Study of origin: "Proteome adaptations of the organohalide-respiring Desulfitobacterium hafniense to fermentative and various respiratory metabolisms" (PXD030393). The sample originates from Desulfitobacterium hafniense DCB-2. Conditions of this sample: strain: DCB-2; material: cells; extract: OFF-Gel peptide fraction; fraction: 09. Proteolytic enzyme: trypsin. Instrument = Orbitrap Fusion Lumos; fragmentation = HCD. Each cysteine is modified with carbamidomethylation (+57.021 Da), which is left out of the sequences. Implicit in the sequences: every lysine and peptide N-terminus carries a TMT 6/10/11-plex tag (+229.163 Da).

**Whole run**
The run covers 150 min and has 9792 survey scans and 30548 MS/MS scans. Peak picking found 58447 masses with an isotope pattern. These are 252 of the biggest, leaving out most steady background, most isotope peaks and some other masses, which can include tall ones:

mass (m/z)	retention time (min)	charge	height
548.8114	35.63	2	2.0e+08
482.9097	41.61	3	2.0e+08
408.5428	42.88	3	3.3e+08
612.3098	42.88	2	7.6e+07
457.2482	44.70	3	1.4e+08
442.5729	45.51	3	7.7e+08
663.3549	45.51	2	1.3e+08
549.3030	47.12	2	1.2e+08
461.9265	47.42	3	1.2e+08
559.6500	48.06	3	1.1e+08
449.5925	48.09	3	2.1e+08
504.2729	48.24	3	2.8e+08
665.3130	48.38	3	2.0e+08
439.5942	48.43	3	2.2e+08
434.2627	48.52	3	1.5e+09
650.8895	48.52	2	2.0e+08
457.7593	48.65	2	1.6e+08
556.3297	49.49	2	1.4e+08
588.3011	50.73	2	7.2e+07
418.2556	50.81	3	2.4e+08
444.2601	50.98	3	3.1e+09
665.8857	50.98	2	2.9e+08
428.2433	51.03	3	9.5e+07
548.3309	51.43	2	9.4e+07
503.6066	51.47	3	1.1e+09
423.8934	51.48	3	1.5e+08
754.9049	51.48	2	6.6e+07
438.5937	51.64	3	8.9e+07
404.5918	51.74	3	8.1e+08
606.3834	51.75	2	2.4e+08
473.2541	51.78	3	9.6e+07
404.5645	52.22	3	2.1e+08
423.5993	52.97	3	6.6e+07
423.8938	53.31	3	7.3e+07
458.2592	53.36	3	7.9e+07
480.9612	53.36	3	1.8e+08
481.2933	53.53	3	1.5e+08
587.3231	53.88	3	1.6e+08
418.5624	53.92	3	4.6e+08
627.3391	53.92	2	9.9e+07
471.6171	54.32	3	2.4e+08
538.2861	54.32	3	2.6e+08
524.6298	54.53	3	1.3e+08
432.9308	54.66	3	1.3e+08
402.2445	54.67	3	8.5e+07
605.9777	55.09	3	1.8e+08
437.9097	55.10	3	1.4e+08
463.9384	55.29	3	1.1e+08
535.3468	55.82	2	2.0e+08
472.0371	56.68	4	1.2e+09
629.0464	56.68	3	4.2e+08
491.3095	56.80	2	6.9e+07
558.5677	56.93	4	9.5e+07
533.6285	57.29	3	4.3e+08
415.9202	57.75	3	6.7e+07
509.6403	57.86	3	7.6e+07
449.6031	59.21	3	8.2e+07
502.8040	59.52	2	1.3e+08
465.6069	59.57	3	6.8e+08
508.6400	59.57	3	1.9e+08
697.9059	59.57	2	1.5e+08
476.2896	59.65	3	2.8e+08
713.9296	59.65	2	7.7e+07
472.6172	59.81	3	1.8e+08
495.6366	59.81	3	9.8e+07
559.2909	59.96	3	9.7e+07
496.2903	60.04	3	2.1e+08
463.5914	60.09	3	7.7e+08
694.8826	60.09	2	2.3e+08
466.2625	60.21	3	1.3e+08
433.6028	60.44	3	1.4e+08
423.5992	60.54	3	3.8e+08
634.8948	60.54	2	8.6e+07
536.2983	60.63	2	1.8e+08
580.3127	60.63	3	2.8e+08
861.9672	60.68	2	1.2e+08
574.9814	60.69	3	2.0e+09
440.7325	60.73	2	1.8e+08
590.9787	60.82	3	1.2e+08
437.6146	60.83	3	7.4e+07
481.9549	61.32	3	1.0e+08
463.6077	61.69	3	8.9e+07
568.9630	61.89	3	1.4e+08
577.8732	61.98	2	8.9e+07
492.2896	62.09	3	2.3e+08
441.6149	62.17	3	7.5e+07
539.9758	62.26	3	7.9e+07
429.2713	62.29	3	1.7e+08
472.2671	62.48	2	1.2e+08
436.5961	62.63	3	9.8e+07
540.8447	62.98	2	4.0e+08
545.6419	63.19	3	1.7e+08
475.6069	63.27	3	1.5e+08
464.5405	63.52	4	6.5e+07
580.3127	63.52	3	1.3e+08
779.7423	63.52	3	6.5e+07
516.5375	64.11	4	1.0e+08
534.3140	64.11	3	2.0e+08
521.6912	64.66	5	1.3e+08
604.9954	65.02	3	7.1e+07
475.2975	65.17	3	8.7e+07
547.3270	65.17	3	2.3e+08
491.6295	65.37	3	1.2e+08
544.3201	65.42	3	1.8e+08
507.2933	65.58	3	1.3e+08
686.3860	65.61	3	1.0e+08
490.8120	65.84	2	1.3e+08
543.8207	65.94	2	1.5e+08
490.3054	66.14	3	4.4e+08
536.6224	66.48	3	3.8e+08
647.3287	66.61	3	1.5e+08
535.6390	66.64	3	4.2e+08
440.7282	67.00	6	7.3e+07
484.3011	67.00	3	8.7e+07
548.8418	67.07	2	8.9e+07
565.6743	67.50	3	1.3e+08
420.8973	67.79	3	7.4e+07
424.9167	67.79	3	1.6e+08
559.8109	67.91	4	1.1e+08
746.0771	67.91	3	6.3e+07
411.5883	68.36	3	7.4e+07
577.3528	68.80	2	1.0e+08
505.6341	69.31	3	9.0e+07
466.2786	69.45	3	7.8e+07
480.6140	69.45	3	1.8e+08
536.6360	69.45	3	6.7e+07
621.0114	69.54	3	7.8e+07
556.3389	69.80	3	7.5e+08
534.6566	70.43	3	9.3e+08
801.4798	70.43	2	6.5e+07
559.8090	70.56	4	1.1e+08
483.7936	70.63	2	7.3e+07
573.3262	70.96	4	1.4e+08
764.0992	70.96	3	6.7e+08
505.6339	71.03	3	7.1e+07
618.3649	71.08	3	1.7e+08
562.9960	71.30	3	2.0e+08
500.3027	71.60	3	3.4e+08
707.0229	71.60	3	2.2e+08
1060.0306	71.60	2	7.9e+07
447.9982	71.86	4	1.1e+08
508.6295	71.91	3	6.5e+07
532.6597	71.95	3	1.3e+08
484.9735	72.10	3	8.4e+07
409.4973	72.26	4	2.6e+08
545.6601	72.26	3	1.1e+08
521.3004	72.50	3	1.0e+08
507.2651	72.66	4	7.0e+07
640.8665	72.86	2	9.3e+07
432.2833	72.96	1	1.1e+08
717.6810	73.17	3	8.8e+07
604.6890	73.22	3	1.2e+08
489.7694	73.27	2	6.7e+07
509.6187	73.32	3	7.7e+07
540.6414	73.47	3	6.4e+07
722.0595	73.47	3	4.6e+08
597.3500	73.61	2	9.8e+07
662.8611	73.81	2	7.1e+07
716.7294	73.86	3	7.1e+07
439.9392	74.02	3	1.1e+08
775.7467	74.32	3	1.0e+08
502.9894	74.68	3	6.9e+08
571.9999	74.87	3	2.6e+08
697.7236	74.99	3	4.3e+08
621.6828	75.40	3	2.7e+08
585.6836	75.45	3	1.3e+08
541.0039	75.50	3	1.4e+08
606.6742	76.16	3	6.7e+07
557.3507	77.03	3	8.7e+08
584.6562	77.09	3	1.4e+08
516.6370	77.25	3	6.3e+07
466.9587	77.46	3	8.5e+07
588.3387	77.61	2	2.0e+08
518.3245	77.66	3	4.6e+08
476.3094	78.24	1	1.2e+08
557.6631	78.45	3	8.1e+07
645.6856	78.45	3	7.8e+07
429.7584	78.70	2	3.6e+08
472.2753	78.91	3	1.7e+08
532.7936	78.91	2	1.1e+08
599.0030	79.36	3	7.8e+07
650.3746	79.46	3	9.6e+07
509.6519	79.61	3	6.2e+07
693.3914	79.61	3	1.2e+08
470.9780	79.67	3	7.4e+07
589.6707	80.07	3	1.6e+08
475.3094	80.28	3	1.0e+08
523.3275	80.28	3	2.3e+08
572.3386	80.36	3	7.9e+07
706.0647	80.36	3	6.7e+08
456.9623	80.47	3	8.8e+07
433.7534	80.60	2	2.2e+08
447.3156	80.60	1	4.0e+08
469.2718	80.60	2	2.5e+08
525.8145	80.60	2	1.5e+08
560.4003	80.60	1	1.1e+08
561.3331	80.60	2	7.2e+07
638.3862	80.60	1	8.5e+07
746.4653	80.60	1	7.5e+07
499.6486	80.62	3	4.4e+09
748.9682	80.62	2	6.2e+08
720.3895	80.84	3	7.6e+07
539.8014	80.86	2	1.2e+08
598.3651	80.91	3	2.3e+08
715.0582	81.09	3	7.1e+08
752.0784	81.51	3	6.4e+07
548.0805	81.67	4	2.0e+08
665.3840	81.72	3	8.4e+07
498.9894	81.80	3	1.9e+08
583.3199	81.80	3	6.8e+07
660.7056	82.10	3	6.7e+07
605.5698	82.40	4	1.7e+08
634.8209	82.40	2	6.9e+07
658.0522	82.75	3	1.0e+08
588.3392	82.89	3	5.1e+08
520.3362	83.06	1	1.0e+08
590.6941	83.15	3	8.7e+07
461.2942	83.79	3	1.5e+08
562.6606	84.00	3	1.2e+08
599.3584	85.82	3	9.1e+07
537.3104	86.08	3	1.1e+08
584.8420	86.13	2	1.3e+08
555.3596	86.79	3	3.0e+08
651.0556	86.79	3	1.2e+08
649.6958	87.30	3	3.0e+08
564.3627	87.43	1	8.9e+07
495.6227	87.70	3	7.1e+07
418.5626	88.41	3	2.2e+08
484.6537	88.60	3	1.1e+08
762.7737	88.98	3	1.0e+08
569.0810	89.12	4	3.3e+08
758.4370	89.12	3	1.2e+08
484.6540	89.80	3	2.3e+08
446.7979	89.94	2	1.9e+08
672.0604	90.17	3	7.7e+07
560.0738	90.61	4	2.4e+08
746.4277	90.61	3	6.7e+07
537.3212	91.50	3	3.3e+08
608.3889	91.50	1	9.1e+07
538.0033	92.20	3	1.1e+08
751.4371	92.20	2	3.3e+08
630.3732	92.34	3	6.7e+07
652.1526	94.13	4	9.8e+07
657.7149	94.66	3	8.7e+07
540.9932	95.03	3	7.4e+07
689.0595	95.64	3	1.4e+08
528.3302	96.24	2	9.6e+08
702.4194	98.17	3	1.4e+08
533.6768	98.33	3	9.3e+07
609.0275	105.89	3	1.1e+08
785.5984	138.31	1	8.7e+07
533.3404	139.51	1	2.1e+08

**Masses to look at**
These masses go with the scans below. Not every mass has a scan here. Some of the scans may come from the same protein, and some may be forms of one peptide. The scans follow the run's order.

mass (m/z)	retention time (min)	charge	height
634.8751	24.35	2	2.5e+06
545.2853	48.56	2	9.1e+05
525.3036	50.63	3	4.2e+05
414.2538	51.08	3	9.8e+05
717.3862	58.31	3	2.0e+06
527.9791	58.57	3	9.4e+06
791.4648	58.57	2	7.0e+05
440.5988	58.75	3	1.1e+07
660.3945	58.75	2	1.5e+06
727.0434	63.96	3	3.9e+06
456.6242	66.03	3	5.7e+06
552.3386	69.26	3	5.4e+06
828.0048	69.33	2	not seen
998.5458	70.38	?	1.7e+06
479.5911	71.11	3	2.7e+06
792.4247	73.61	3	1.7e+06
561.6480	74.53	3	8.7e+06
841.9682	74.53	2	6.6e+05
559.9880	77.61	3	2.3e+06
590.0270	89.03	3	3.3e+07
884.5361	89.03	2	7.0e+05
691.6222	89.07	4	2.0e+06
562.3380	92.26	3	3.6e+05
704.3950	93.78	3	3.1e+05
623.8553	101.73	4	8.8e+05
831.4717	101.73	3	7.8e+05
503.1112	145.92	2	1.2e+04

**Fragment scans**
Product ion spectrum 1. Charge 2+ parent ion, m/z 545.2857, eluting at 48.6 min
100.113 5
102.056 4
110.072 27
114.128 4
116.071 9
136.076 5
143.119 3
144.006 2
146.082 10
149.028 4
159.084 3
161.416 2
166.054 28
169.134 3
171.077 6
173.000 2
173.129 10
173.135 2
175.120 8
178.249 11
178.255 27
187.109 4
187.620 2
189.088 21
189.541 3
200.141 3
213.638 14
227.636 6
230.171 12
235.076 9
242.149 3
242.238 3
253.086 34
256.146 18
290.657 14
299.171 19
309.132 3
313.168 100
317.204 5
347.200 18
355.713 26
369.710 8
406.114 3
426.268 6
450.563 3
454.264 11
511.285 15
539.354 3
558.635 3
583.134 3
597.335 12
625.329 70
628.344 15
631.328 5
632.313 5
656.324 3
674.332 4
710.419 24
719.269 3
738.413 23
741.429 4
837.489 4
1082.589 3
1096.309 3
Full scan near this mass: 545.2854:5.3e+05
Shortlist:
#1 SHGNIVSM(+15.99) (confident)
From: P-type Ca(2+) transporter (Dhaf_2380, B8FTH5)
Fragment ions: 313.168 [b4++], 625.329 [b4], 253.086 [y2], 166.054 [y1], 110.072 [immonium H], 710.419 [a5], 738.413 [b5], 189.088 [y2-CH4SO], 511.285 [b3], 230.171 [cleaved tag], 597.335 [a4], 454.264 [b2], 235.076 [y2-H2O], 369.710 [b5++], 426.268 [a2], 317.204 [b1], 102.056 [y1-CH4SO], 837.489 [b6], 187.109 [internal-VS], 309.132 [internal-HGN]

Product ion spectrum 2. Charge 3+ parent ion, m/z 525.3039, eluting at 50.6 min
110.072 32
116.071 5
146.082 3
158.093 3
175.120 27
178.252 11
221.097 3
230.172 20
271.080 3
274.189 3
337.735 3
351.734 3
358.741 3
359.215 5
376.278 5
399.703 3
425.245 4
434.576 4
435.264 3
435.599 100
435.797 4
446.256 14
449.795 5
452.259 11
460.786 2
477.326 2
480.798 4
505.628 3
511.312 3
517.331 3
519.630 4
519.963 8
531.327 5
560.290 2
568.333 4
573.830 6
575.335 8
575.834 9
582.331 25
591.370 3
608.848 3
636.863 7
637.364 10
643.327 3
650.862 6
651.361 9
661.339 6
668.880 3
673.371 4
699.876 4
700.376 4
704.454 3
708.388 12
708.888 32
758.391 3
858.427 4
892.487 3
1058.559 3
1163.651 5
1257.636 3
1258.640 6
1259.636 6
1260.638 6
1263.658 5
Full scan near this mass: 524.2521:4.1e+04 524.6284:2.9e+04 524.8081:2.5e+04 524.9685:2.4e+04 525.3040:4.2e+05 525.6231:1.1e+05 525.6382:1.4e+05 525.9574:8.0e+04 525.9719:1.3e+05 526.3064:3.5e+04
Shortlist:
#1 EKGFENHVR (confident)
From: PEP-utilising protein mobile region (Dhaf_4241, B8FUH8)
Fragment ions: 110.072 [immonium H], 175.120 [y1], 582.331 [b6++], 230.172 [cleaved tag], 651.361 [b7++ M+1], 650.862 [b7++], 1163.651 [b6], 359.215 [b1], 519.630 [parent-NH3+++], 858.427 [y7], 158.093 [y1-NH3], 274.189 [y2], 358.741 [b2++], 460.786 [b4++]

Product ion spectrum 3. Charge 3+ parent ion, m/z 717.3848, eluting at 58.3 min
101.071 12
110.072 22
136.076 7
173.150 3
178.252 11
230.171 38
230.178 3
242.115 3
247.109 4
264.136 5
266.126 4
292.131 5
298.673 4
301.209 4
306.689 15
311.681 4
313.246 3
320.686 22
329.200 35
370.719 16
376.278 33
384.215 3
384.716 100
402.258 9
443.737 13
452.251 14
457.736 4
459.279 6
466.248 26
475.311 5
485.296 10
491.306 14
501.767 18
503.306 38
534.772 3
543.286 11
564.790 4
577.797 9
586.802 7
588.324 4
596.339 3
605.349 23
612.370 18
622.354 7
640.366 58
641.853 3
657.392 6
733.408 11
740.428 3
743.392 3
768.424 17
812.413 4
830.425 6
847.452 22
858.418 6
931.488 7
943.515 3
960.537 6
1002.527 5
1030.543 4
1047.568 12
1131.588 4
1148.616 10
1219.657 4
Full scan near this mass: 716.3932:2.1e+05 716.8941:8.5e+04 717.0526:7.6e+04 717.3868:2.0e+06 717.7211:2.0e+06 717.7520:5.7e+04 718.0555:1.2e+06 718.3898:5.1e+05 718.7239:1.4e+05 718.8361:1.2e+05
Shortlist:
#1 ATTHQYATSLNQNDK (confident)
From: Putative amidase domain-containing protein (Dhaf_2504, B8FUB8)
Fragment ions: 384.716 [b5++], 640.366 [b4], 230.171 [cleaved tag], 503.306 [b3], 376.278 [y1], 466.248 [b6++], 605.349 [y3], 847.452 [y5], 110.072 [immonium H], 320.686 [b4++], 501.767 [b7++], 612.370 [a4], 768.424 [b5], 491.306 [y2], 1047.568 [y7], 101.071 [immonium Q], 733.408 [y4], 543.286 [b8-H2O++], 1148.616 [y8], 485.296 [b3-H2O], 402.258 [b2], 586.802 [b9-H2O++], 136.076 [immonium Y], 931.488 [b6], 622.354 [b4-H2O], 830.425 [b13++], 960.537 [y6], 1002.527 [b7], 264.136 [internal-QY-CO], 292.131 [internal-QY], 475.311 [a3], 311.681 [b4-H2O++], 266.126 [internal-HQ], 1030.543 [y7-NH3], 301.209 [b1], 1219.657 [y9], 457.736 [b6-NH3++], 588.324 [y3-NH3], 1131.588 [y8-NH3], 740.428 [a5], 943.515 [y6-NH3]

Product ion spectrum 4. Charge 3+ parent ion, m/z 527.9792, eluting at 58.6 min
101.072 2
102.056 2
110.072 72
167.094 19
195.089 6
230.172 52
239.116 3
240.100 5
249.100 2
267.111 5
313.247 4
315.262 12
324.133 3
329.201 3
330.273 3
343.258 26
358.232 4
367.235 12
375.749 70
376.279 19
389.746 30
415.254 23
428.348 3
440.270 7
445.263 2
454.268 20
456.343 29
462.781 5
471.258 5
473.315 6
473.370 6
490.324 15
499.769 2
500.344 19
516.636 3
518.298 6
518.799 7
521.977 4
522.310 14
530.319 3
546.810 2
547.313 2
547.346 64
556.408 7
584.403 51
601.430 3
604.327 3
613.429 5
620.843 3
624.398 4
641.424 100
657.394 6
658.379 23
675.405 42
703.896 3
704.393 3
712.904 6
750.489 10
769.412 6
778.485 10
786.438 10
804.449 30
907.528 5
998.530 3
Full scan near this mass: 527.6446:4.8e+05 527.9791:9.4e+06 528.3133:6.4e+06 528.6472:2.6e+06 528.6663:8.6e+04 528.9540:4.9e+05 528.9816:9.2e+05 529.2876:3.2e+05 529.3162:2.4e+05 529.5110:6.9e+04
Shortlist:
#1 ILQGHEQGNK (confident)
From: Ferredoxin (Dhaf_1265, B8G1A7)
Fragment ions: 641.424 [b4], 110.072 [immonium H], 547.346 [y3], 230.172 [cleaved tag], 584.403 [b3], 675.405 [y4], 389.746 [b5++], 804.449 [y5], 456.343 [b2], 343.258 [b1], 658.379 [y4-NH3], 454.268 [b6++], 376.279 [y1], 167.094 [internal-GH-CO], 490.324 [y2], 522.310 [parent-NH3+++], 315.262 [a1], 750.489 [a5], 778.485 [b5], 786.438 [y5-H2O], 556.408 [a3], 518.799 [b7++ M+1], 195.089 [internal-GH], 518.298 [b7++], 657.394 [y4-H2O], 471.258 [y6++], 613.429 [a4], 267.111 [internal-HE], 907.528 [b6], 624.398 [b4-NH3], 521.977 [parent-H2O+++], 428.348 [a2], 998.530 [y7], 324.133 [internal-GHE], 530.319 [y3-NH3], 239.116 [internal-HE-CO], 547.313 [b8++ M+1], 102.056 [immonium E], 101.072 [immonium Q], 249.100 [internal-HE-H2O], 546.810 [b8++], 499.769 [y7++], 445.263 [b6-H2O++]

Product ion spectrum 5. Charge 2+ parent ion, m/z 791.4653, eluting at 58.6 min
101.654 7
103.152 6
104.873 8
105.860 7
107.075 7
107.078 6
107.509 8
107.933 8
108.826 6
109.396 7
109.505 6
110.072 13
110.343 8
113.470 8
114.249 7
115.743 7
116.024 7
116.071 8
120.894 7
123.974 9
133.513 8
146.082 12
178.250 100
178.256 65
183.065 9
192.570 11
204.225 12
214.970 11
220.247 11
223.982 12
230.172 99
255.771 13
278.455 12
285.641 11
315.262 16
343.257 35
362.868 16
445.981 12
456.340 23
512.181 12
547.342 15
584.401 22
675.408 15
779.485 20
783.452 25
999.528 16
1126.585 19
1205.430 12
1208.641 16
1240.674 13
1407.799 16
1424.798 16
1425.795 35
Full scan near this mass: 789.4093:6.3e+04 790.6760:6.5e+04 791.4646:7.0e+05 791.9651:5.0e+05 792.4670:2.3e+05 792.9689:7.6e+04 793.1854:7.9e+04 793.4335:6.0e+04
The same neutral mass as scan 4, at another charge and at about the same time. Shared peaks include that scan's b1, b2, b3, y3 and y4.
Shortlist:
#1 ILQGHEQGNK (confident)
From: Ferredoxin (Dhaf_1265, B8G1A7)
Fragment ions: 230.172 [cleaved tag], 343.257 [b1], 456.340 [b2], 584.401 [b3], 1126.585 [y8], 315.262 [a1], 547.342 [y3], 675.408 [y4], 110.072 [immonium H]

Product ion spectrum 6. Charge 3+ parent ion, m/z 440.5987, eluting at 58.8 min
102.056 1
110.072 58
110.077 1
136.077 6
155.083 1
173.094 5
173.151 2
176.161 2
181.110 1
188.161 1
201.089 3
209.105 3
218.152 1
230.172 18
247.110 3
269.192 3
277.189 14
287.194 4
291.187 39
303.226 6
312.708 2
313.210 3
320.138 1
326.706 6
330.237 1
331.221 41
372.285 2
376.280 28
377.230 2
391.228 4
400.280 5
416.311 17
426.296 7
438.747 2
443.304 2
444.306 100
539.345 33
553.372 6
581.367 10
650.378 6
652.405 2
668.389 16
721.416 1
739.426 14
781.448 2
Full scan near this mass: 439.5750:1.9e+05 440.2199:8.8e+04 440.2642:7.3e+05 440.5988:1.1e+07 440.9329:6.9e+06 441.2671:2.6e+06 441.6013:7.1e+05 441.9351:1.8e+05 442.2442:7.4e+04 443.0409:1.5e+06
Shortlist:
#1 TLHAEYK (confident)
From: P-type Ca(2+) transporter (Dhaf_2380, B8FTH5)
Fragment ions: 444.306 [b2], 110.072 [immonium H], 331.221 [b1], 291.187 [b3++], 539.345 [y2], 376.280 [y1], 230.172 [cleaved tag], 416.311 [a2], 668.389 [y3], 739.426 [y4], 581.367 [b3], 426.296 [b2-H2O], 650.378 [y3-H2O], 136.077 [immonium Y], 553.372 [a3], 303.226 [a1], 326.706 [b4++], 173.094 [internal-AE-CO], 391.228 [b5++], 201.089 [internal-AE], 209.105 [internal-HA], 652.405 [b4], 781.448 [b5], 438.747 [y5++], 181.110 [internal-HA-CO], 721.416 [y4-H2O], 102.056 [immonium E]

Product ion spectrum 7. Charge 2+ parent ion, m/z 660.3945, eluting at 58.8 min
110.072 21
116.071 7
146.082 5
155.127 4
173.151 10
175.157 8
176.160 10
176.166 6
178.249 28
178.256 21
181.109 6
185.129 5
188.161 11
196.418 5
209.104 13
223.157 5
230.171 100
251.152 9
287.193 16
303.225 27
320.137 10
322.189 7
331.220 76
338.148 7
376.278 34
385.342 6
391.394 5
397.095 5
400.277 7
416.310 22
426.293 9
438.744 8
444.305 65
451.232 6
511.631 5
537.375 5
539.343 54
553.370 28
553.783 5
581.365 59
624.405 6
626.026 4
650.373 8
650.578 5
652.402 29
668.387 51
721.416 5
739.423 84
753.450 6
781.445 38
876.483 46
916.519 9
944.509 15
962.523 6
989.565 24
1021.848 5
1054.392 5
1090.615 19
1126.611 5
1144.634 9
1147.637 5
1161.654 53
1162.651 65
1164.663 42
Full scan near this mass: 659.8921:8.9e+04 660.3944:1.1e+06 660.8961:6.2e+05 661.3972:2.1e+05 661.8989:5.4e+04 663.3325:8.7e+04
The same neutral mass as scan 6, at another charge and at about the same time. Recurring here: scan 6's b3, b4, b5, y1, y2, y3, y4 and y5++.
Shortlist:
#1 TLHAEYK (confident)
From: P-type Ca(2+) transporter (Dhaf_2380, B8FTH5)
Fragment ions: 230.171 [cleaved tag], 739.423 [y4], 331.220 [b1], 444.305 [b2], 581.365 [b3], 539.343 [y2], 668.387 [y3], 876.483 [y5], 781.445 [b5], 376.278 [y1], 652.402 [b4], 553.370 [a3], 303.225 [a1], 989.565 [y6], 416.310 [a2], 110.072 [immonium H], 944.509 [b6], 209.104 [internal-HA], 320.137 [internal-HAE-H2O], 251.152 [internal-LH], 426.293 [b2-H2O], 916.519 [a6], 438.744 [y5++], 650.373 [y3-H2O], 338.148 [internal-HAE], 322.189 [internal-LHA], 451.232 [internal-LHAE], 624.405 [a4], 181.109 [internal-HA-CO], 753.450 [a5], 223.157 [internal-LH-CO], 721.416 [y4-H2O]

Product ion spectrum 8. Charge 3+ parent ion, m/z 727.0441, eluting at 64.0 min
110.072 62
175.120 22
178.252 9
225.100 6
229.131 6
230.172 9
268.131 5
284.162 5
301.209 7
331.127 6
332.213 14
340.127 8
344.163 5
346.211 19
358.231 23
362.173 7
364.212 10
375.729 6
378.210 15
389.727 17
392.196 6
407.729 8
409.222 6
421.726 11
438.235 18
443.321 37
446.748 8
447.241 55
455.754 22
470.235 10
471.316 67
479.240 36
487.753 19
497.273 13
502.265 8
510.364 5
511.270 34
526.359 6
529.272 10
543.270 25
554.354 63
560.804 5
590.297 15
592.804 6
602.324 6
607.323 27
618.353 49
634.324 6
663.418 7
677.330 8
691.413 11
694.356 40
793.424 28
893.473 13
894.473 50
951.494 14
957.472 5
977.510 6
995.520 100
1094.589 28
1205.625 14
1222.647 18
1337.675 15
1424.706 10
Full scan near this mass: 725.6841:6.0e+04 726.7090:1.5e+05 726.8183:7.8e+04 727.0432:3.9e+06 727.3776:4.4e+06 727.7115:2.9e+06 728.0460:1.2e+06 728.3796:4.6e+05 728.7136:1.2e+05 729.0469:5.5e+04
Shortlist:
#1 AGIM(+15.99)HSDQVTTVSPTYAR (confident)
From: Glycogen synthase (glgA, B8G1G3)
Fragment ions: 995.520 [y9], 471.316 [b3], 554.354 [b4-CH4SO], 110.072 [immonium H], 894.473 [y8], 618.353 [b4], 694.356 [y6], 443.321 [a3], 479.240 [b7++], 1094.589 [y10], 793.424 [y7], 607.323 [y5], 543.270 [b8++], 358.231 [b2], 175.120 [y1], 1222.647 [y11], 1337.675 [y12], 378.210 [b5++], 590.297 [y5-NH3], 1205.625 [y11-NH3], 893.473 [b7-CH4SO], 691.413 [b5-CH4SO], 421.726 [b6++], 470.235 [b7-H2O++], 1424.706 [y13], 230.172 [cleaved tag], 677.330 [y6-NH3], 340.127 [internal-HSD], 362.173 [internal-PTY], 301.209 [b1], 331.127 [internal-SDQ], 977.510 [y9-H2O], 225.100 [internal-HS], 592.804 [b9++], 634.324 [b10-H2O++], 392.196 [y3-NH3], 409.222 [y3], 229.131 [y2-NH3], 284.162 [internal-VSP], 957.472 [b7], 344.163 [internal-PTY-H2O]

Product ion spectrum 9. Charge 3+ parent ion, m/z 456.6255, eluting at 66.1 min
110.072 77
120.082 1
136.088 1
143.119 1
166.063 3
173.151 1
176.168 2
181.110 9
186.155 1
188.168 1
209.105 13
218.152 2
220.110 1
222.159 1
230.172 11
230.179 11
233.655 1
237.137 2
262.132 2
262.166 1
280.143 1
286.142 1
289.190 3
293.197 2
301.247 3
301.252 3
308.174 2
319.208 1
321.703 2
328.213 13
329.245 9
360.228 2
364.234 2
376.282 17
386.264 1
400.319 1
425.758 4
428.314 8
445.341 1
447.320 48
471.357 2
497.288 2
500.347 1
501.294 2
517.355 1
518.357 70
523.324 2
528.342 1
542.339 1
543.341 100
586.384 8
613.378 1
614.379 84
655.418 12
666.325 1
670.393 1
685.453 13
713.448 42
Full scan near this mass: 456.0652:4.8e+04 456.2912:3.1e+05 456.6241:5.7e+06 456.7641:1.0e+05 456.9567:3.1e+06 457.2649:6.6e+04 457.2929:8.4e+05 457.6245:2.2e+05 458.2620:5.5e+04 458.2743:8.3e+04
Shortlist:
#1 VVDAVHAAK (probable)
From: 60 kDa chaperonin (Dhaf_0735, B8FW13)
Fragment ions: 543.341 [b3], 614.379 [b4], 110.072 [immonium H], 518.357 [y3], 447.320 [y2], 713.448 [b5], 376.282 [y1], 685.453 [a5], 328.213 [y4++], 209.105 [internal-HA], 655.418 [y4], 230.172 [cleaved tag], 329.245 [b1], 181.110 [internal-HA-CO], 428.314 [b2], 586.384 [a4], 425.758 [b6++], 301.247 [a1], 308.174 [internal-AVH], 237.137 [internal-VH], 286.142 [internal-VDA], 400.319 [a2], 280.143 [internal-HAA], 500.347 [y3-H2O]

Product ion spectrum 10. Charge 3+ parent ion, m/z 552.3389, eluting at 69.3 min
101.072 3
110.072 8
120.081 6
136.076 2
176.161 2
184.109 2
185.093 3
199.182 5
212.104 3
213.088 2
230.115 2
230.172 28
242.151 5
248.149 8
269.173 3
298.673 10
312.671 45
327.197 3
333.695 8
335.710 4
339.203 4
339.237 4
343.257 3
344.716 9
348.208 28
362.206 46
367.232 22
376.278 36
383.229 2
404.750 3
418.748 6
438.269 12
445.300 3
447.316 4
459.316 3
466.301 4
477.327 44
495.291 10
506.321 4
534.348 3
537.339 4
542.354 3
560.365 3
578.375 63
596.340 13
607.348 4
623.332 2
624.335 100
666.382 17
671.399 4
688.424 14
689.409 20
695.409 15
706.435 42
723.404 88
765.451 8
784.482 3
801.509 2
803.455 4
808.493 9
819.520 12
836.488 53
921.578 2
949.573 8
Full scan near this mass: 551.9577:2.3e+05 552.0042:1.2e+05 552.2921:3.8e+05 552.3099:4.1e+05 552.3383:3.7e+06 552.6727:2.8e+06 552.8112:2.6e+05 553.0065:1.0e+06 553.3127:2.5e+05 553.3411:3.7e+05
Shortlist:
#1 HAGEVLIQTTK (confident)
From: DUF4911 domain-containing protein (Dhaf_3557, B8FQB4)
Fragment ions: 624.335 [b4], 723.404 [b5], 578.375 [y3], 836.488 [b6], 362.206 [b5++], 312.671 [b4++], 477.327 [y2], 706.435 [y4], 376.278 [y1], 230.172 [cleaved tag], 367.232 [b1], 689.409 [y4-NH3], 695.409 [a5], 688.424 [y4-H2O], 596.340 [a4], 819.520 [y5], 438.269 [b2], 495.291 [b3], 344.716 [y4-H2O++], 808.493 [a6], 949.573 [b7], 248.149 [b3++], 110.072 [immonium H], 418.748 [b6++], 242.151 [internal-IQ], 339.237 [a1], 560.365 [y3-H2O], 212.104 [internal-QT-H2O], 101.072 [immonium Q], 459.316 [y2-H2O], 801.509 [y5-H2O], 230.115 [internal-QT], 921.578 [a7]

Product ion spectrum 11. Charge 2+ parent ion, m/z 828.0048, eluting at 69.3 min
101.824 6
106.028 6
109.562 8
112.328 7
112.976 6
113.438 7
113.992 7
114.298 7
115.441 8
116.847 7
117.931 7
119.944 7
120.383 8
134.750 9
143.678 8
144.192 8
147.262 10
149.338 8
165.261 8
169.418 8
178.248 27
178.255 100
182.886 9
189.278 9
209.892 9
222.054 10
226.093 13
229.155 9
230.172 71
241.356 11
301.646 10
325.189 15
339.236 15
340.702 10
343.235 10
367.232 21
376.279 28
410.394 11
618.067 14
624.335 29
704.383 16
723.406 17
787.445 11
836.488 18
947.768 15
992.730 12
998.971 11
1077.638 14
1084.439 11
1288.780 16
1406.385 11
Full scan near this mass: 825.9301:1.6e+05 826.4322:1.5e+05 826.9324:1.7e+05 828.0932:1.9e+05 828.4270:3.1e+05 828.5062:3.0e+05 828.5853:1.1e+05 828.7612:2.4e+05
The same neutral mass as scan 10, in a different charge state and at about the same time. Shared peaks include that scan's b1, b4, b5, b6 and y1.
Shortlist:
#1 HAGEVLIQTTK (confident)
From: DUF4911 domain-containing protein (Dhaf_3557, B8FQB4)
Fragment ions: 230.172 [cleaved tag], 624.335 [b4], 376.279 [y1], 367.232 [b1], 836.488 [b6], 723.406 [b5], 1288.780 [y10], 339.236 [a1], 1077.638 [b8]

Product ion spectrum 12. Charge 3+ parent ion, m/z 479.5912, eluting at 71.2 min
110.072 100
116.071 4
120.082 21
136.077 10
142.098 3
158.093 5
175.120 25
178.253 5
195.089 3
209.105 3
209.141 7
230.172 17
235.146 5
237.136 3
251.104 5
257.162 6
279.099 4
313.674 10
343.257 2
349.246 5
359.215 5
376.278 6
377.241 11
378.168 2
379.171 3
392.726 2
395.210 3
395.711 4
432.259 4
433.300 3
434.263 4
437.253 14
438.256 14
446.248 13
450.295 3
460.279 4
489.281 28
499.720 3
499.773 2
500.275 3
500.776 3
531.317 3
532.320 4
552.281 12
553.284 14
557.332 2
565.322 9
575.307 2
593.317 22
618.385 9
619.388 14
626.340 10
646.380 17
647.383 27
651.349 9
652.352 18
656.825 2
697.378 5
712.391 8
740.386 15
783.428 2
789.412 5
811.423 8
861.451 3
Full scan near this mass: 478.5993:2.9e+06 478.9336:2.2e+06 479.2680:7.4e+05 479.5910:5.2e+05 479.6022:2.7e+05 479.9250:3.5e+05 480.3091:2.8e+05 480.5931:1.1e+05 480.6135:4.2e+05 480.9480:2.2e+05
Shortlist:
#1 ESFFAHGSGIR (confident)
From: P-type Ca(2+) transporter (Dhaf_2380, B8FTH5)
Fragment ions: 110.072 [immonium H], 489.281 [y5], 175.120 [y1], 593.317 [b3], 120.082 [immonium F], 230.172 [cleaved tag], 740.386 [b4], 446.248 [b2], 626.340 [y6], 313.674 [y6++], 565.322 [a3], 712.391 [a4], 811.423 [b5], 158.093 [y1-NH3], 359.215 [b1], 697.378 [y7], 432.259 [y4], 195.089 [internal-HG], 209.105 [internal-AH], 783.428 [a5], 575.307 [b3-H2O]
Probably mixed in: FTPAHVDYVR (3+, m/z 478.60): 437.253 [y3], 552.281 [y4], 646.380 [b4], 651.349 [y5]

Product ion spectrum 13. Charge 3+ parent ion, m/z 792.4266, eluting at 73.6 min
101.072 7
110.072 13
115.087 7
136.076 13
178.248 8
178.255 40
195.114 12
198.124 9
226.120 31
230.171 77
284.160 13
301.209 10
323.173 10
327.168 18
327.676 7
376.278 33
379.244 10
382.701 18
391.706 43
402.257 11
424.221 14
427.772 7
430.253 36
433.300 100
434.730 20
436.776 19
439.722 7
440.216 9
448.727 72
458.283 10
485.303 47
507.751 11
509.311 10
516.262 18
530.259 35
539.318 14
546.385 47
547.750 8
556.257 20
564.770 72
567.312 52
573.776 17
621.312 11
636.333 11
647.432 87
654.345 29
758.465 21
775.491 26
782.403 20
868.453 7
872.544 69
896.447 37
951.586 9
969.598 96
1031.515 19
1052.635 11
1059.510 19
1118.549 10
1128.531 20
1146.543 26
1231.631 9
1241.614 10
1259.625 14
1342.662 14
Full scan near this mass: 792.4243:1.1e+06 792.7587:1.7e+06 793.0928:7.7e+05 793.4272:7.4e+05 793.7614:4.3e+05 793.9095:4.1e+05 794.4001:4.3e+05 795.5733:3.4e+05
Shortlist:
#1 AEHSQNYSLM(+15.99)PPQTIGK (confident)
From: PEP-utilising protein mobile region (Dhaf_4241, B8FUH8)
Fragment ions: 433.300 [y2], 969.598 [y7], 647.432 [y4], 230.171 [cleaved tag], 564.770 [b8-H2O++], 448.727 [b6++], 872.544 [y6], 567.312 [b3], 546.385 [y3], 485.303 [y7++], 391.706 [b5++], 896.447 [b6], 430.253 [b2], 530.259 [b7++], 376.278 [y1], 226.120 [internal-PQ], 654.345 [b4], 1146.543 [b8], 775.491 [y5], 758.465 [y5-NH3], 782.403 [b5], 1128.531 [b8-H2O], 436.776 [y6++], 1059.510 [b7], 1031.515 [a7], 327.168 [internal-PQT], 382.701 [b5-H2O++], 573.776 [b8++], 424.221 [internal-PPQT], 1259.625 [b9], 1342.662 [b10-CH4SO], 539.318 [a3], 284.160 [b3++], 136.076 [immonium Y], 110.072 [immonium H], 195.114 [internal-PP], 402.257 [a2], 636.333 [b4-H2O], 1052.635 [y8-CH4SO], 621.312 [b9-H2O++], 379.244 [y5-H2O++], 323.173 [internal-PPQ], 301.209 [b1], 1241.614 [b9-H2O], 1118.549 [a8], 440.216 [b6-NH3++], 951.586 [y7-H2O], 1231.631 [a9], 198.124 [internal-PQ-CO], 101.072 [immonium Q], 327.676 [b4++], 868.453 [a6], 439.722 [b6-H2O++], 427.772 [y6-H2O++]

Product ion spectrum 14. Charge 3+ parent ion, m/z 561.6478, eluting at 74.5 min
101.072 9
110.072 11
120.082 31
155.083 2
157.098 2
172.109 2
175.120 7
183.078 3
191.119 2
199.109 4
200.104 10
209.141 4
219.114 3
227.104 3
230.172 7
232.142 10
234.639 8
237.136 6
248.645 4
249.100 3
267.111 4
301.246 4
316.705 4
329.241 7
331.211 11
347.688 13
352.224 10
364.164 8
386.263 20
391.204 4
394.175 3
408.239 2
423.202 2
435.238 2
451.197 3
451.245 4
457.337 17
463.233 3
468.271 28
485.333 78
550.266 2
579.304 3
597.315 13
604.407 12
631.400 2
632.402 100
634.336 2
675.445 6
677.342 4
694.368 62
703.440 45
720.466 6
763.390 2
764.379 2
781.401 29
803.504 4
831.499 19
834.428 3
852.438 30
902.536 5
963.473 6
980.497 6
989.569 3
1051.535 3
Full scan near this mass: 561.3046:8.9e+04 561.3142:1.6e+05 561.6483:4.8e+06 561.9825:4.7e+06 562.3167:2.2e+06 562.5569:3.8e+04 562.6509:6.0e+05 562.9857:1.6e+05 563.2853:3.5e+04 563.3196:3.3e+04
Shortlist:
#1 VGVFAQASPEHVGR (confident)
From: N-(5'-phosphoribosyl)anthranilate isomerase (trpF, B8FVH4)
Fragment ions: 632.402 [b4], 485.333 [b3], 694.368 [y6], 703.440 [b5], 120.082 [immonium F], 852.438 [y8], 781.401 [y7], 468.271 [y4], 386.263 [b2], 831.499 [b6], 457.337 [a3], 597.315 [y5], 347.688 [y6++], 604.407 [a4], 331.211 [y3], 110.072 [immonium H], 200.104 [internal-AQ], 232.142 [y2], 101.072 [immonium Q], 364.164 [internal-PEH], 234.639 [y4++], 329.241 [b1], 230.172 [cleaved tag], 175.120 [y1], 963.473 [y9-NH3], 675.445 [a5], 980.497 [y9], 237.136 [internal-HV], 902.536 [b7], 391.204 [y7++], 451.245 [y4-NH3], 677.342 [y6-NH3], 803.504 [a6], 209.141 [internal-HV-CO], 199.109 [internal-PE-CO], 301.246 [a1], 267.111 [internal-EH], 463.233 [internal-PEHV], 834.428 [y8-H2O], 451.197 [internal-SPEH], 249.100 [internal-EH-H2O], 579.304 [y5-H2O], 989.569 [b8], 1051.535 [y10], 219.114 [internal-FA], 227.104 [internal-PE], 191.119 [internal-FA-CO], 172.109 [internal-AQ-CO], 157.098 [internal-GV], 423.202 [internal-EHVG], 763.390 [y7-H2O], 764.379 [y7-NH3]

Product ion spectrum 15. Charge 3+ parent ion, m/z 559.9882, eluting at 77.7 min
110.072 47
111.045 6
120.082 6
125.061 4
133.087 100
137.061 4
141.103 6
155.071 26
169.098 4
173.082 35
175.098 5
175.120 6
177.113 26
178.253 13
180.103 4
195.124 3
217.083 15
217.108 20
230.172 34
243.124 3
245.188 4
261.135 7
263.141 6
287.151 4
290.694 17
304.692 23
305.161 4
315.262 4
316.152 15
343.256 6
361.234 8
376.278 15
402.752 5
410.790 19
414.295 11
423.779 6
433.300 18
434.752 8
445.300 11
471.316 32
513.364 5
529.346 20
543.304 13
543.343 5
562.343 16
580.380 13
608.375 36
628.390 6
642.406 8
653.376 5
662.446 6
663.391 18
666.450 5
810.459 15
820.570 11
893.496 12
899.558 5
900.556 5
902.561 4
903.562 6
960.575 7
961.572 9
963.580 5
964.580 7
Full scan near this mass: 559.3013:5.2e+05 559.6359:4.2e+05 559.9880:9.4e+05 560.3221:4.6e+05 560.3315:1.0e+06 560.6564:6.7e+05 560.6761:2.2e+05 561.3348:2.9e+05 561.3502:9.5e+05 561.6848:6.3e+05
Shortlist:
#1 IAGHIM(+15.99)FTEGK (confident)
From: GCN5-related N-acetyltransferase (Dhaf_2458, B8FU72)
Fragment ions: 110.072 [immonium H], 608.375 [b4], 230.172 [cleaved tag], 471.316 [b3], 304.692 [b4++], 663.391 [y4], 433.300 [y2], 562.343 [y3], 810.459 [y5], 376.278 [y1], 580.380 [a4], 893.496 [y6-CH4SO], 414.295 [b2], 434.752 [b6++], 361.234 [b5++], 343.256 [b1], 120.082 [immonium F], 315.262 [a1]

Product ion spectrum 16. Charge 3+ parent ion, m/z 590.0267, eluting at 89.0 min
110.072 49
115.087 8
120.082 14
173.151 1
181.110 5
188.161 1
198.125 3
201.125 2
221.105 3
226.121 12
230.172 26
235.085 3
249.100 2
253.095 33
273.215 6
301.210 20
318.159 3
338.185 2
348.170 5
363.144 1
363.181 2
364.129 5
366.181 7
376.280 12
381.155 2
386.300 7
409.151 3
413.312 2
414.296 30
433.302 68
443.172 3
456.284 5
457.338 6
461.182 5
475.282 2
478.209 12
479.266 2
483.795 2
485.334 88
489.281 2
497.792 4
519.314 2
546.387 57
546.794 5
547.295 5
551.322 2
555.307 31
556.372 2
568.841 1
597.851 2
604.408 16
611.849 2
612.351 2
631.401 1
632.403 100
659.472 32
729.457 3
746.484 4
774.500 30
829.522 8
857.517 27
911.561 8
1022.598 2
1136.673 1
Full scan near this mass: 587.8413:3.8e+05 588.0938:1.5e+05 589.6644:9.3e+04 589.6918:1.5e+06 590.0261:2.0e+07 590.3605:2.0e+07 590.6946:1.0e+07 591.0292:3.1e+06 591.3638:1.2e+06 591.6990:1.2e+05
Shortlist:
#1 AIAFPQHDIIGK (confident)
From: O-antigen polymerase (Dhaf_4478, B8FWI1)
Fragment ions: 632.403 [b4], 485.334 [b3], 433.302 [y2], 546.387 [y3], 110.072 [immonium H], 253.095 [internal-HD], 659.472 [y4], 555.307 [b8++], 414.296 [b2], 774.500 [y5], 857.517 [b6], 230.172 [cleaved tag], 301.210 [b1], 604.408 [a4], 120.082 [immonium F], 226.121 [internal-PQ], 478.209 [internal-PQHD], 376.280 [y1], 829.522 [a6], 911.561 [y6], 386.300 [a2], 366.181 [internal-HDI], 273.215 [a1], 457.338 [a3], 456.284 [y6++], 547.295 [b8-NH3++ M+1], 546.794 [b8-NH3++], 497.792 [b7++], 729.457 [b5], 198.125 [internal-PQ-CO], 363.181 [internal-PQH], 612.351 [b9++ M+1], 611.849 [b9++], 381.155 [internal-QHD], 479.266 [internal-HDII], 489.281 [b7-NH3++], 1022.598 [y7-NH3], 1136.673 [y8], 568.841 [y8++]

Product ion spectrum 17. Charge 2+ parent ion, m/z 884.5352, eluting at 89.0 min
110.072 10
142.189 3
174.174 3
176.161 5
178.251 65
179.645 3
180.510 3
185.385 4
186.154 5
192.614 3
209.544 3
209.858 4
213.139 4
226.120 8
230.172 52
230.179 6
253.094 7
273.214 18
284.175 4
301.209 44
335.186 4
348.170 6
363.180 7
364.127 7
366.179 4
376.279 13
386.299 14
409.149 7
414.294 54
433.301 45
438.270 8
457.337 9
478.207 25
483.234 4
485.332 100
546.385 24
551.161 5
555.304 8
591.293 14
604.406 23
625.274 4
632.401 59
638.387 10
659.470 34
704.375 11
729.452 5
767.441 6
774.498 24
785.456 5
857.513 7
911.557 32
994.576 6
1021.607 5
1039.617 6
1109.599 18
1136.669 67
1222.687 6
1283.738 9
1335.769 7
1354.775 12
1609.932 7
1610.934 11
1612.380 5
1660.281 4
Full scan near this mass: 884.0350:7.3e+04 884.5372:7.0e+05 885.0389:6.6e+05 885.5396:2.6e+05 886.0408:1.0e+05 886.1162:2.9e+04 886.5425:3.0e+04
Same neutral mass as scan 16, in a different charge state and at about the same time. The peaks in common include that scan's b8++, y1, y2, y3, y4, y5, y6 and y8.
Shortlist:
#1 AIAFPQHDIIGK (confident)
From: O-antigen polymerase (Dhaf_4478, B8FWI1)
Fragment ions: 485.332 [b3], 1136.669 [y8], 632.401 [b4], 414.294 [b2], 230.172 [cleaved tag], 433.301 [y2], 301.209 [b1], 659.470 [y4], 911.557 [y6], 478.207 [internal-PQHD], 774.498 [y5], 546.385 [y3], 604.406 [a4], 273.214 [a1], 1109.599 [b8], 386.299 [a2], 591.293 [internal-PQHDI], 376.279 [y1], 1354.775 [y10], 704.375 [internal-PQHDII], 110.072 [immonium H], 1283.738 [y9], 457.337 [a3], 555.304 [b8++], 226.120 [internal-PQ], 363.180 [internal-PQH], 1335.769 [b10], 857.513 [b6], 253.094 [internal-HD], 994.576 [b7], 1039.617 [y7], 1222.687 [b9], 729.452 [b5], 1021.607 [y7-H2O], 366.179 [internal-HDI]

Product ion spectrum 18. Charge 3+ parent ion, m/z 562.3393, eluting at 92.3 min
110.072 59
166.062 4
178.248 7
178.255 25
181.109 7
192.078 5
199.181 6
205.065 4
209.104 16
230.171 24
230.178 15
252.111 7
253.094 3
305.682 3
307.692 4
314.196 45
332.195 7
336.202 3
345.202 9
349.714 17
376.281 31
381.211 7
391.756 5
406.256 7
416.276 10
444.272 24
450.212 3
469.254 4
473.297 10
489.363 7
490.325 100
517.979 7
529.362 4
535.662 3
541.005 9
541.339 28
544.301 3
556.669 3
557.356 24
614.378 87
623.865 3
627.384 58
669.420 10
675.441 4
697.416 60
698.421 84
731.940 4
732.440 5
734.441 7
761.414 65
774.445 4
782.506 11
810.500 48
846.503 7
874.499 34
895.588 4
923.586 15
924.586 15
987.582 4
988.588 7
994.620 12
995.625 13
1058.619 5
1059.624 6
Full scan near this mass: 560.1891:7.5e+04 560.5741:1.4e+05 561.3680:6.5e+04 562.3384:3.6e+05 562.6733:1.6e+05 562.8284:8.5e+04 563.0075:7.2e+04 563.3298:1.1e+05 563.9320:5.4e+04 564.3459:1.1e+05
Shortlist:
#1 DVLGM(+15.99)LIAHNK (probable)
From: 60 kDa chaperonin (Dhaf_0735, B8FW13)
Fragment ions: 490.325 [y2], 614.378 [b4], 698.421 [y4], 761.414 [b5], 697.416 [b5-CH4SO], 110.072 [immonium H], 627.384 [y3], 810.500 [b6-CH4SO], 314.196 [y3++], 874.499 [b6], 376.281 [y1], 444.272 [b2], 230.171 [cleaved tag], 557.356 [b3], 349.714 [y4++], 209.104 [internal-AH], 924.586 [y6], 923.586 [b7-CH4SO], 995.625 [b8-CH4SO M+1], 994.620 [b8-CH4SO], 473.297 [y2-NH3], 416.276 [a2], 541.005 [parent-CH4SO+++], 345.202 [b1], 406.256 [y5++], 181.109 [internal-AH-CO], 252.111 [internal-HN], 846.503 [a6], 1059.624 [b8 M+1], 1058.619 [b8], 987.582 [b7], 205.065 [internal-GM(+15.99)], 529.362 [a3], 305.682 [y3-NH3++], 556.669 [parent-NH3+++]

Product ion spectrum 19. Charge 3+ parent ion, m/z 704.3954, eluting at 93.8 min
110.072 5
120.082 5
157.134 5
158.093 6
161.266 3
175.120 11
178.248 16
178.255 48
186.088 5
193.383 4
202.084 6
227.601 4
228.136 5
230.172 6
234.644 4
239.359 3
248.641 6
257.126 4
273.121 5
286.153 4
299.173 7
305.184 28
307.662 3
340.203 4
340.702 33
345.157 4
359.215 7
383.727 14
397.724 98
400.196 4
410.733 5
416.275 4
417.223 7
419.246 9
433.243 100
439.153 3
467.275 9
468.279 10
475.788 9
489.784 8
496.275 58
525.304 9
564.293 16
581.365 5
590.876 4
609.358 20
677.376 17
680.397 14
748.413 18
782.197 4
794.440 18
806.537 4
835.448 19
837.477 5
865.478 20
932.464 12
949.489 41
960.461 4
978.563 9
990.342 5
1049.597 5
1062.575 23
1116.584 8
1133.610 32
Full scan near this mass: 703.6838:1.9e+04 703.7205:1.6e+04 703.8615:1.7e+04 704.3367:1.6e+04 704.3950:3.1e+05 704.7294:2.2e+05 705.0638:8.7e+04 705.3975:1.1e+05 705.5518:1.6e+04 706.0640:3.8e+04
Shortlist:
#1 EHLANAIALNSAIFNGAR (confident)
From: Major facilitator superfamily MFS_1 (Dhaf_3037, B8FZZ9)
Fragment ions: 433.243 [b6++], 397.724 [b5++], 496.275 [b2], 949.489 [y9], 340.702 [b4++], 1133.610 [y11], 305.184 [b3++], 1062.575 [y10], 609.358 [b3], 865.478 [b6], 835.448 [y8], 794.440 [b5], 748.413 [y7], 677.376 [y6], 564.293 [y5], 680.397 [b4], 932.464 [y9-NH3], 175.120 [y1], 468.279 [a2], 525.304 [b8++], 978.563 [b7], 1116.584 [y11-NH3], 489.784 [b7++], 417.223 [y4], 299.173 [internal-LAN], 359.215 [b1], 248.641 [b2++], 230.172 [cleaved tag], 202.084 [internal-NS], 158.093 [y1-NH3], 1049.597 [b8], 581.365 [a3], 273.121 [internal-NSA], 110.072 [immonium H], 120.082 [immonium F], 186.088 [internal-AN], 837.477 [a6], 228.136 [internal-LN], 400.196 [y4-NH3], 286.153 [y3-NH3], 257.126 [internal-ANA]

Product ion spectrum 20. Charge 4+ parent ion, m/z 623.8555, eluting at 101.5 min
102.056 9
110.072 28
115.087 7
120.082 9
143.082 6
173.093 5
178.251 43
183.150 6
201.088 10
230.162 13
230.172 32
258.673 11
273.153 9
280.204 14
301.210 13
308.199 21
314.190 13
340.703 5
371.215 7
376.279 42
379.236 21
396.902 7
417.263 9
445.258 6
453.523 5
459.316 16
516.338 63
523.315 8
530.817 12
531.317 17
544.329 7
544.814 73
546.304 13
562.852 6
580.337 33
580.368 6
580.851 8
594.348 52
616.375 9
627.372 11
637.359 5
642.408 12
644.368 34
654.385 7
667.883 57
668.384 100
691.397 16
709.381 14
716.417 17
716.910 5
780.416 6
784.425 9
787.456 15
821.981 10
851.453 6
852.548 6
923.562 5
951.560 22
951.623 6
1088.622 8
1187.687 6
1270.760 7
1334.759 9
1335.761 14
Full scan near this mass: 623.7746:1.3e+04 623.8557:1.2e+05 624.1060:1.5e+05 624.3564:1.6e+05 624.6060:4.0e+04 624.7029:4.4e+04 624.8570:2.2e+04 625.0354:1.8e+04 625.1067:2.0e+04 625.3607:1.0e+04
Shortlist:
#1 APM(+15.99)VPPLHVFPPIAAEGM(+15.99)K (confident)
From: PEP-utilising protein mobile region (Dhaf_4241, B8FUH8)
Fragment ions: 544.814 [b8++], 516.338 [y3-CH4SO], 667.883 [b10++], 594.348 [b9++], 376.279 [y1], 644.368 [b4], 580.337 [y3], 230.172 [cleaved tag], 110.072 [immonium H], 951.560 [b7], 379.236 [internal-PPIA], 308.199 [internal-PPL], 716.417 [y5-CH4SO], 459.316 [y2-CH4SO], 691.397 [internal-PPLHVF], 787.456 [y6-CH4SO], 709.381 [y4], 1335.761 [b10 M+1], 301.210 [b1], 201.088 [internal-AE], 1334.759 [b10], 102.056 [immonium E], 120.082 [immonium F], 616.375 [a4], 1088.622 [b8], 523.315 [y2], 115.087 [internal-AA-CO], 544.329 [internal-PPLHV], 1270.760 [b10-CH4SO], 445.258 [internal-PPLH], 580.368 [b4-CH4SO], 1187.687 [b9], 143.082 [internal-AA], 851.453 [y6], 780.416 [y5], 923.562 [a7], 173.093 [internal-AE-CO]

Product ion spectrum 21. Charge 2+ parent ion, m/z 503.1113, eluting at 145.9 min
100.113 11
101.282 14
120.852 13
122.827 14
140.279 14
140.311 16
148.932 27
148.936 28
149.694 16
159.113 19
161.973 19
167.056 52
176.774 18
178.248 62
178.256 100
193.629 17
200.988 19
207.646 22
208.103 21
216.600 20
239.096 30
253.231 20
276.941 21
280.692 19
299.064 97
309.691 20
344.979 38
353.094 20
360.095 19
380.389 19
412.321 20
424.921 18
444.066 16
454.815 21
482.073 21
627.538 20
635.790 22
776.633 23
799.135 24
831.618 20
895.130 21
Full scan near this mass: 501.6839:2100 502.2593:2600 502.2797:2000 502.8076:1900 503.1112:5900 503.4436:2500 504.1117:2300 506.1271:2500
Shortlist: unassigned

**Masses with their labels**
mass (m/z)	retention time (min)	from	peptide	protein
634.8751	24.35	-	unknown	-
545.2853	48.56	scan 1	SHGNIVSM(+15.99)	P-type Ca(2+) transporter (B8FTH5)
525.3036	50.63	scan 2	EKGFENHVR	PEP-utilising protein mobile region (B8FUH8)
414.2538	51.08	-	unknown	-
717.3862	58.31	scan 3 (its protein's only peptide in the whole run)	ATTHQYATSLNQNDK	Putative amidase domain-containing protein (B8FUB8) (rests on one peptide)
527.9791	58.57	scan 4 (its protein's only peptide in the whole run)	ILQGHEQGNK	Ferredoxin (B8G1A7) (rests on one peptide)
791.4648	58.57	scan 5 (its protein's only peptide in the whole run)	ILQGHEQGNK	Ferredoxin (B8G1A7) (rests on one peptide)
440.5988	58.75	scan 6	TLHAEYK	P-type Ca(2+) transporter (B8FTH5)
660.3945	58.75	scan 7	TLHAEYK	P-type Ca(2+) transporter (B8FTH5)
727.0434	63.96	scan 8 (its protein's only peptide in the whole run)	AGIM(+15.99)HSDQVTTVSPTYAR	glgA (rests on one peptide)
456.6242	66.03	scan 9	VVDAVHAAK	60 kDa chaperonin (B8FW13)
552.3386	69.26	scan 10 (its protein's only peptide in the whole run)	HAGEVLIQTTK	DUF4911 domain-containing protein (B8FQB4) (rests on one peptide)
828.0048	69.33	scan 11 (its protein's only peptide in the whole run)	HAGEVLIQTTK	DUF4911 domain-containing protein (B8FQB4) (rests on one peptide)
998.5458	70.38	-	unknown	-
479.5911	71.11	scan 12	ESFFAHGSGIR	P-type Ca(2+) transporter (B8FTH5)
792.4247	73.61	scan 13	AEHSQNYSLM(+15.99)PPQTIGK	PEP-utilising protein mobile region (B8FUH8)
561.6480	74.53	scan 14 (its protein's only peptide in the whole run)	VGVFAQASPEHVGR	trpF (rests on one peptide)
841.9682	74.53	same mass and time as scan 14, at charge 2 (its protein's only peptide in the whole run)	VGVFAQASPEHVGR	trpF (rests on one peptide)
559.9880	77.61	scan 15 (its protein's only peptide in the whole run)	IAGHIM(+15.99)FTEGK	GCN5-related N-acetyltransferase (B8FU72) (rests on one peptide)
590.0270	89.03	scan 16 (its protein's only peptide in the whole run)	AIAFPQHDIIGK	O-antigen polymerase (B8FWI1) (rests on one peptide)
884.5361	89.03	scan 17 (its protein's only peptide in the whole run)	AIAFPQHDIIGK	O-antigen polymerase (B8FWI1) (rests on one peptide)
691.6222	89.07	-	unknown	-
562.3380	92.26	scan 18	DVLGM(+15.99)LIAHNK	60 kDa chaperonin (B8FW13)
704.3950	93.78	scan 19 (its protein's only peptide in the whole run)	EHLANAIALNSAIFNGAR	Major facilitator superfamily MFS_1 (B8FZZ9) (rests on one peptide)
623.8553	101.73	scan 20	APM(+15.99)VPPLHVFPPIAAEGM(+15.99)K	PEP-utilising protein mobile region (B8FUH8)
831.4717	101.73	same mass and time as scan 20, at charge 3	APM(+15.99)VPPLHVFPPIAAEGM(+15.99)K	PEP-utilising protein mobile region (B8FUH8)
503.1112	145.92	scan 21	unknown	-

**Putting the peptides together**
- Scans 1, 6, 7 and 12: 3 peptides of P-type Ca(2+) transporter (Dhaf_2380, B8FTH5). These scans cover residues 405-411, 603-610 and 737-747 of its 882 residues.
- Scans 2, 13 and 20: 3 peptides of PEP-utilising protein mobile region (Dhaf_4241, B8FUH8). These scans cover residues 104-112 and 397-432 of its 560 residues.
- Scans 9 and 18: 2 peptides of 60 kDa chaperonin (Dhaf_0735, B8FW13). These scans cover residues 247-257 and 386-394 of its 515 residues.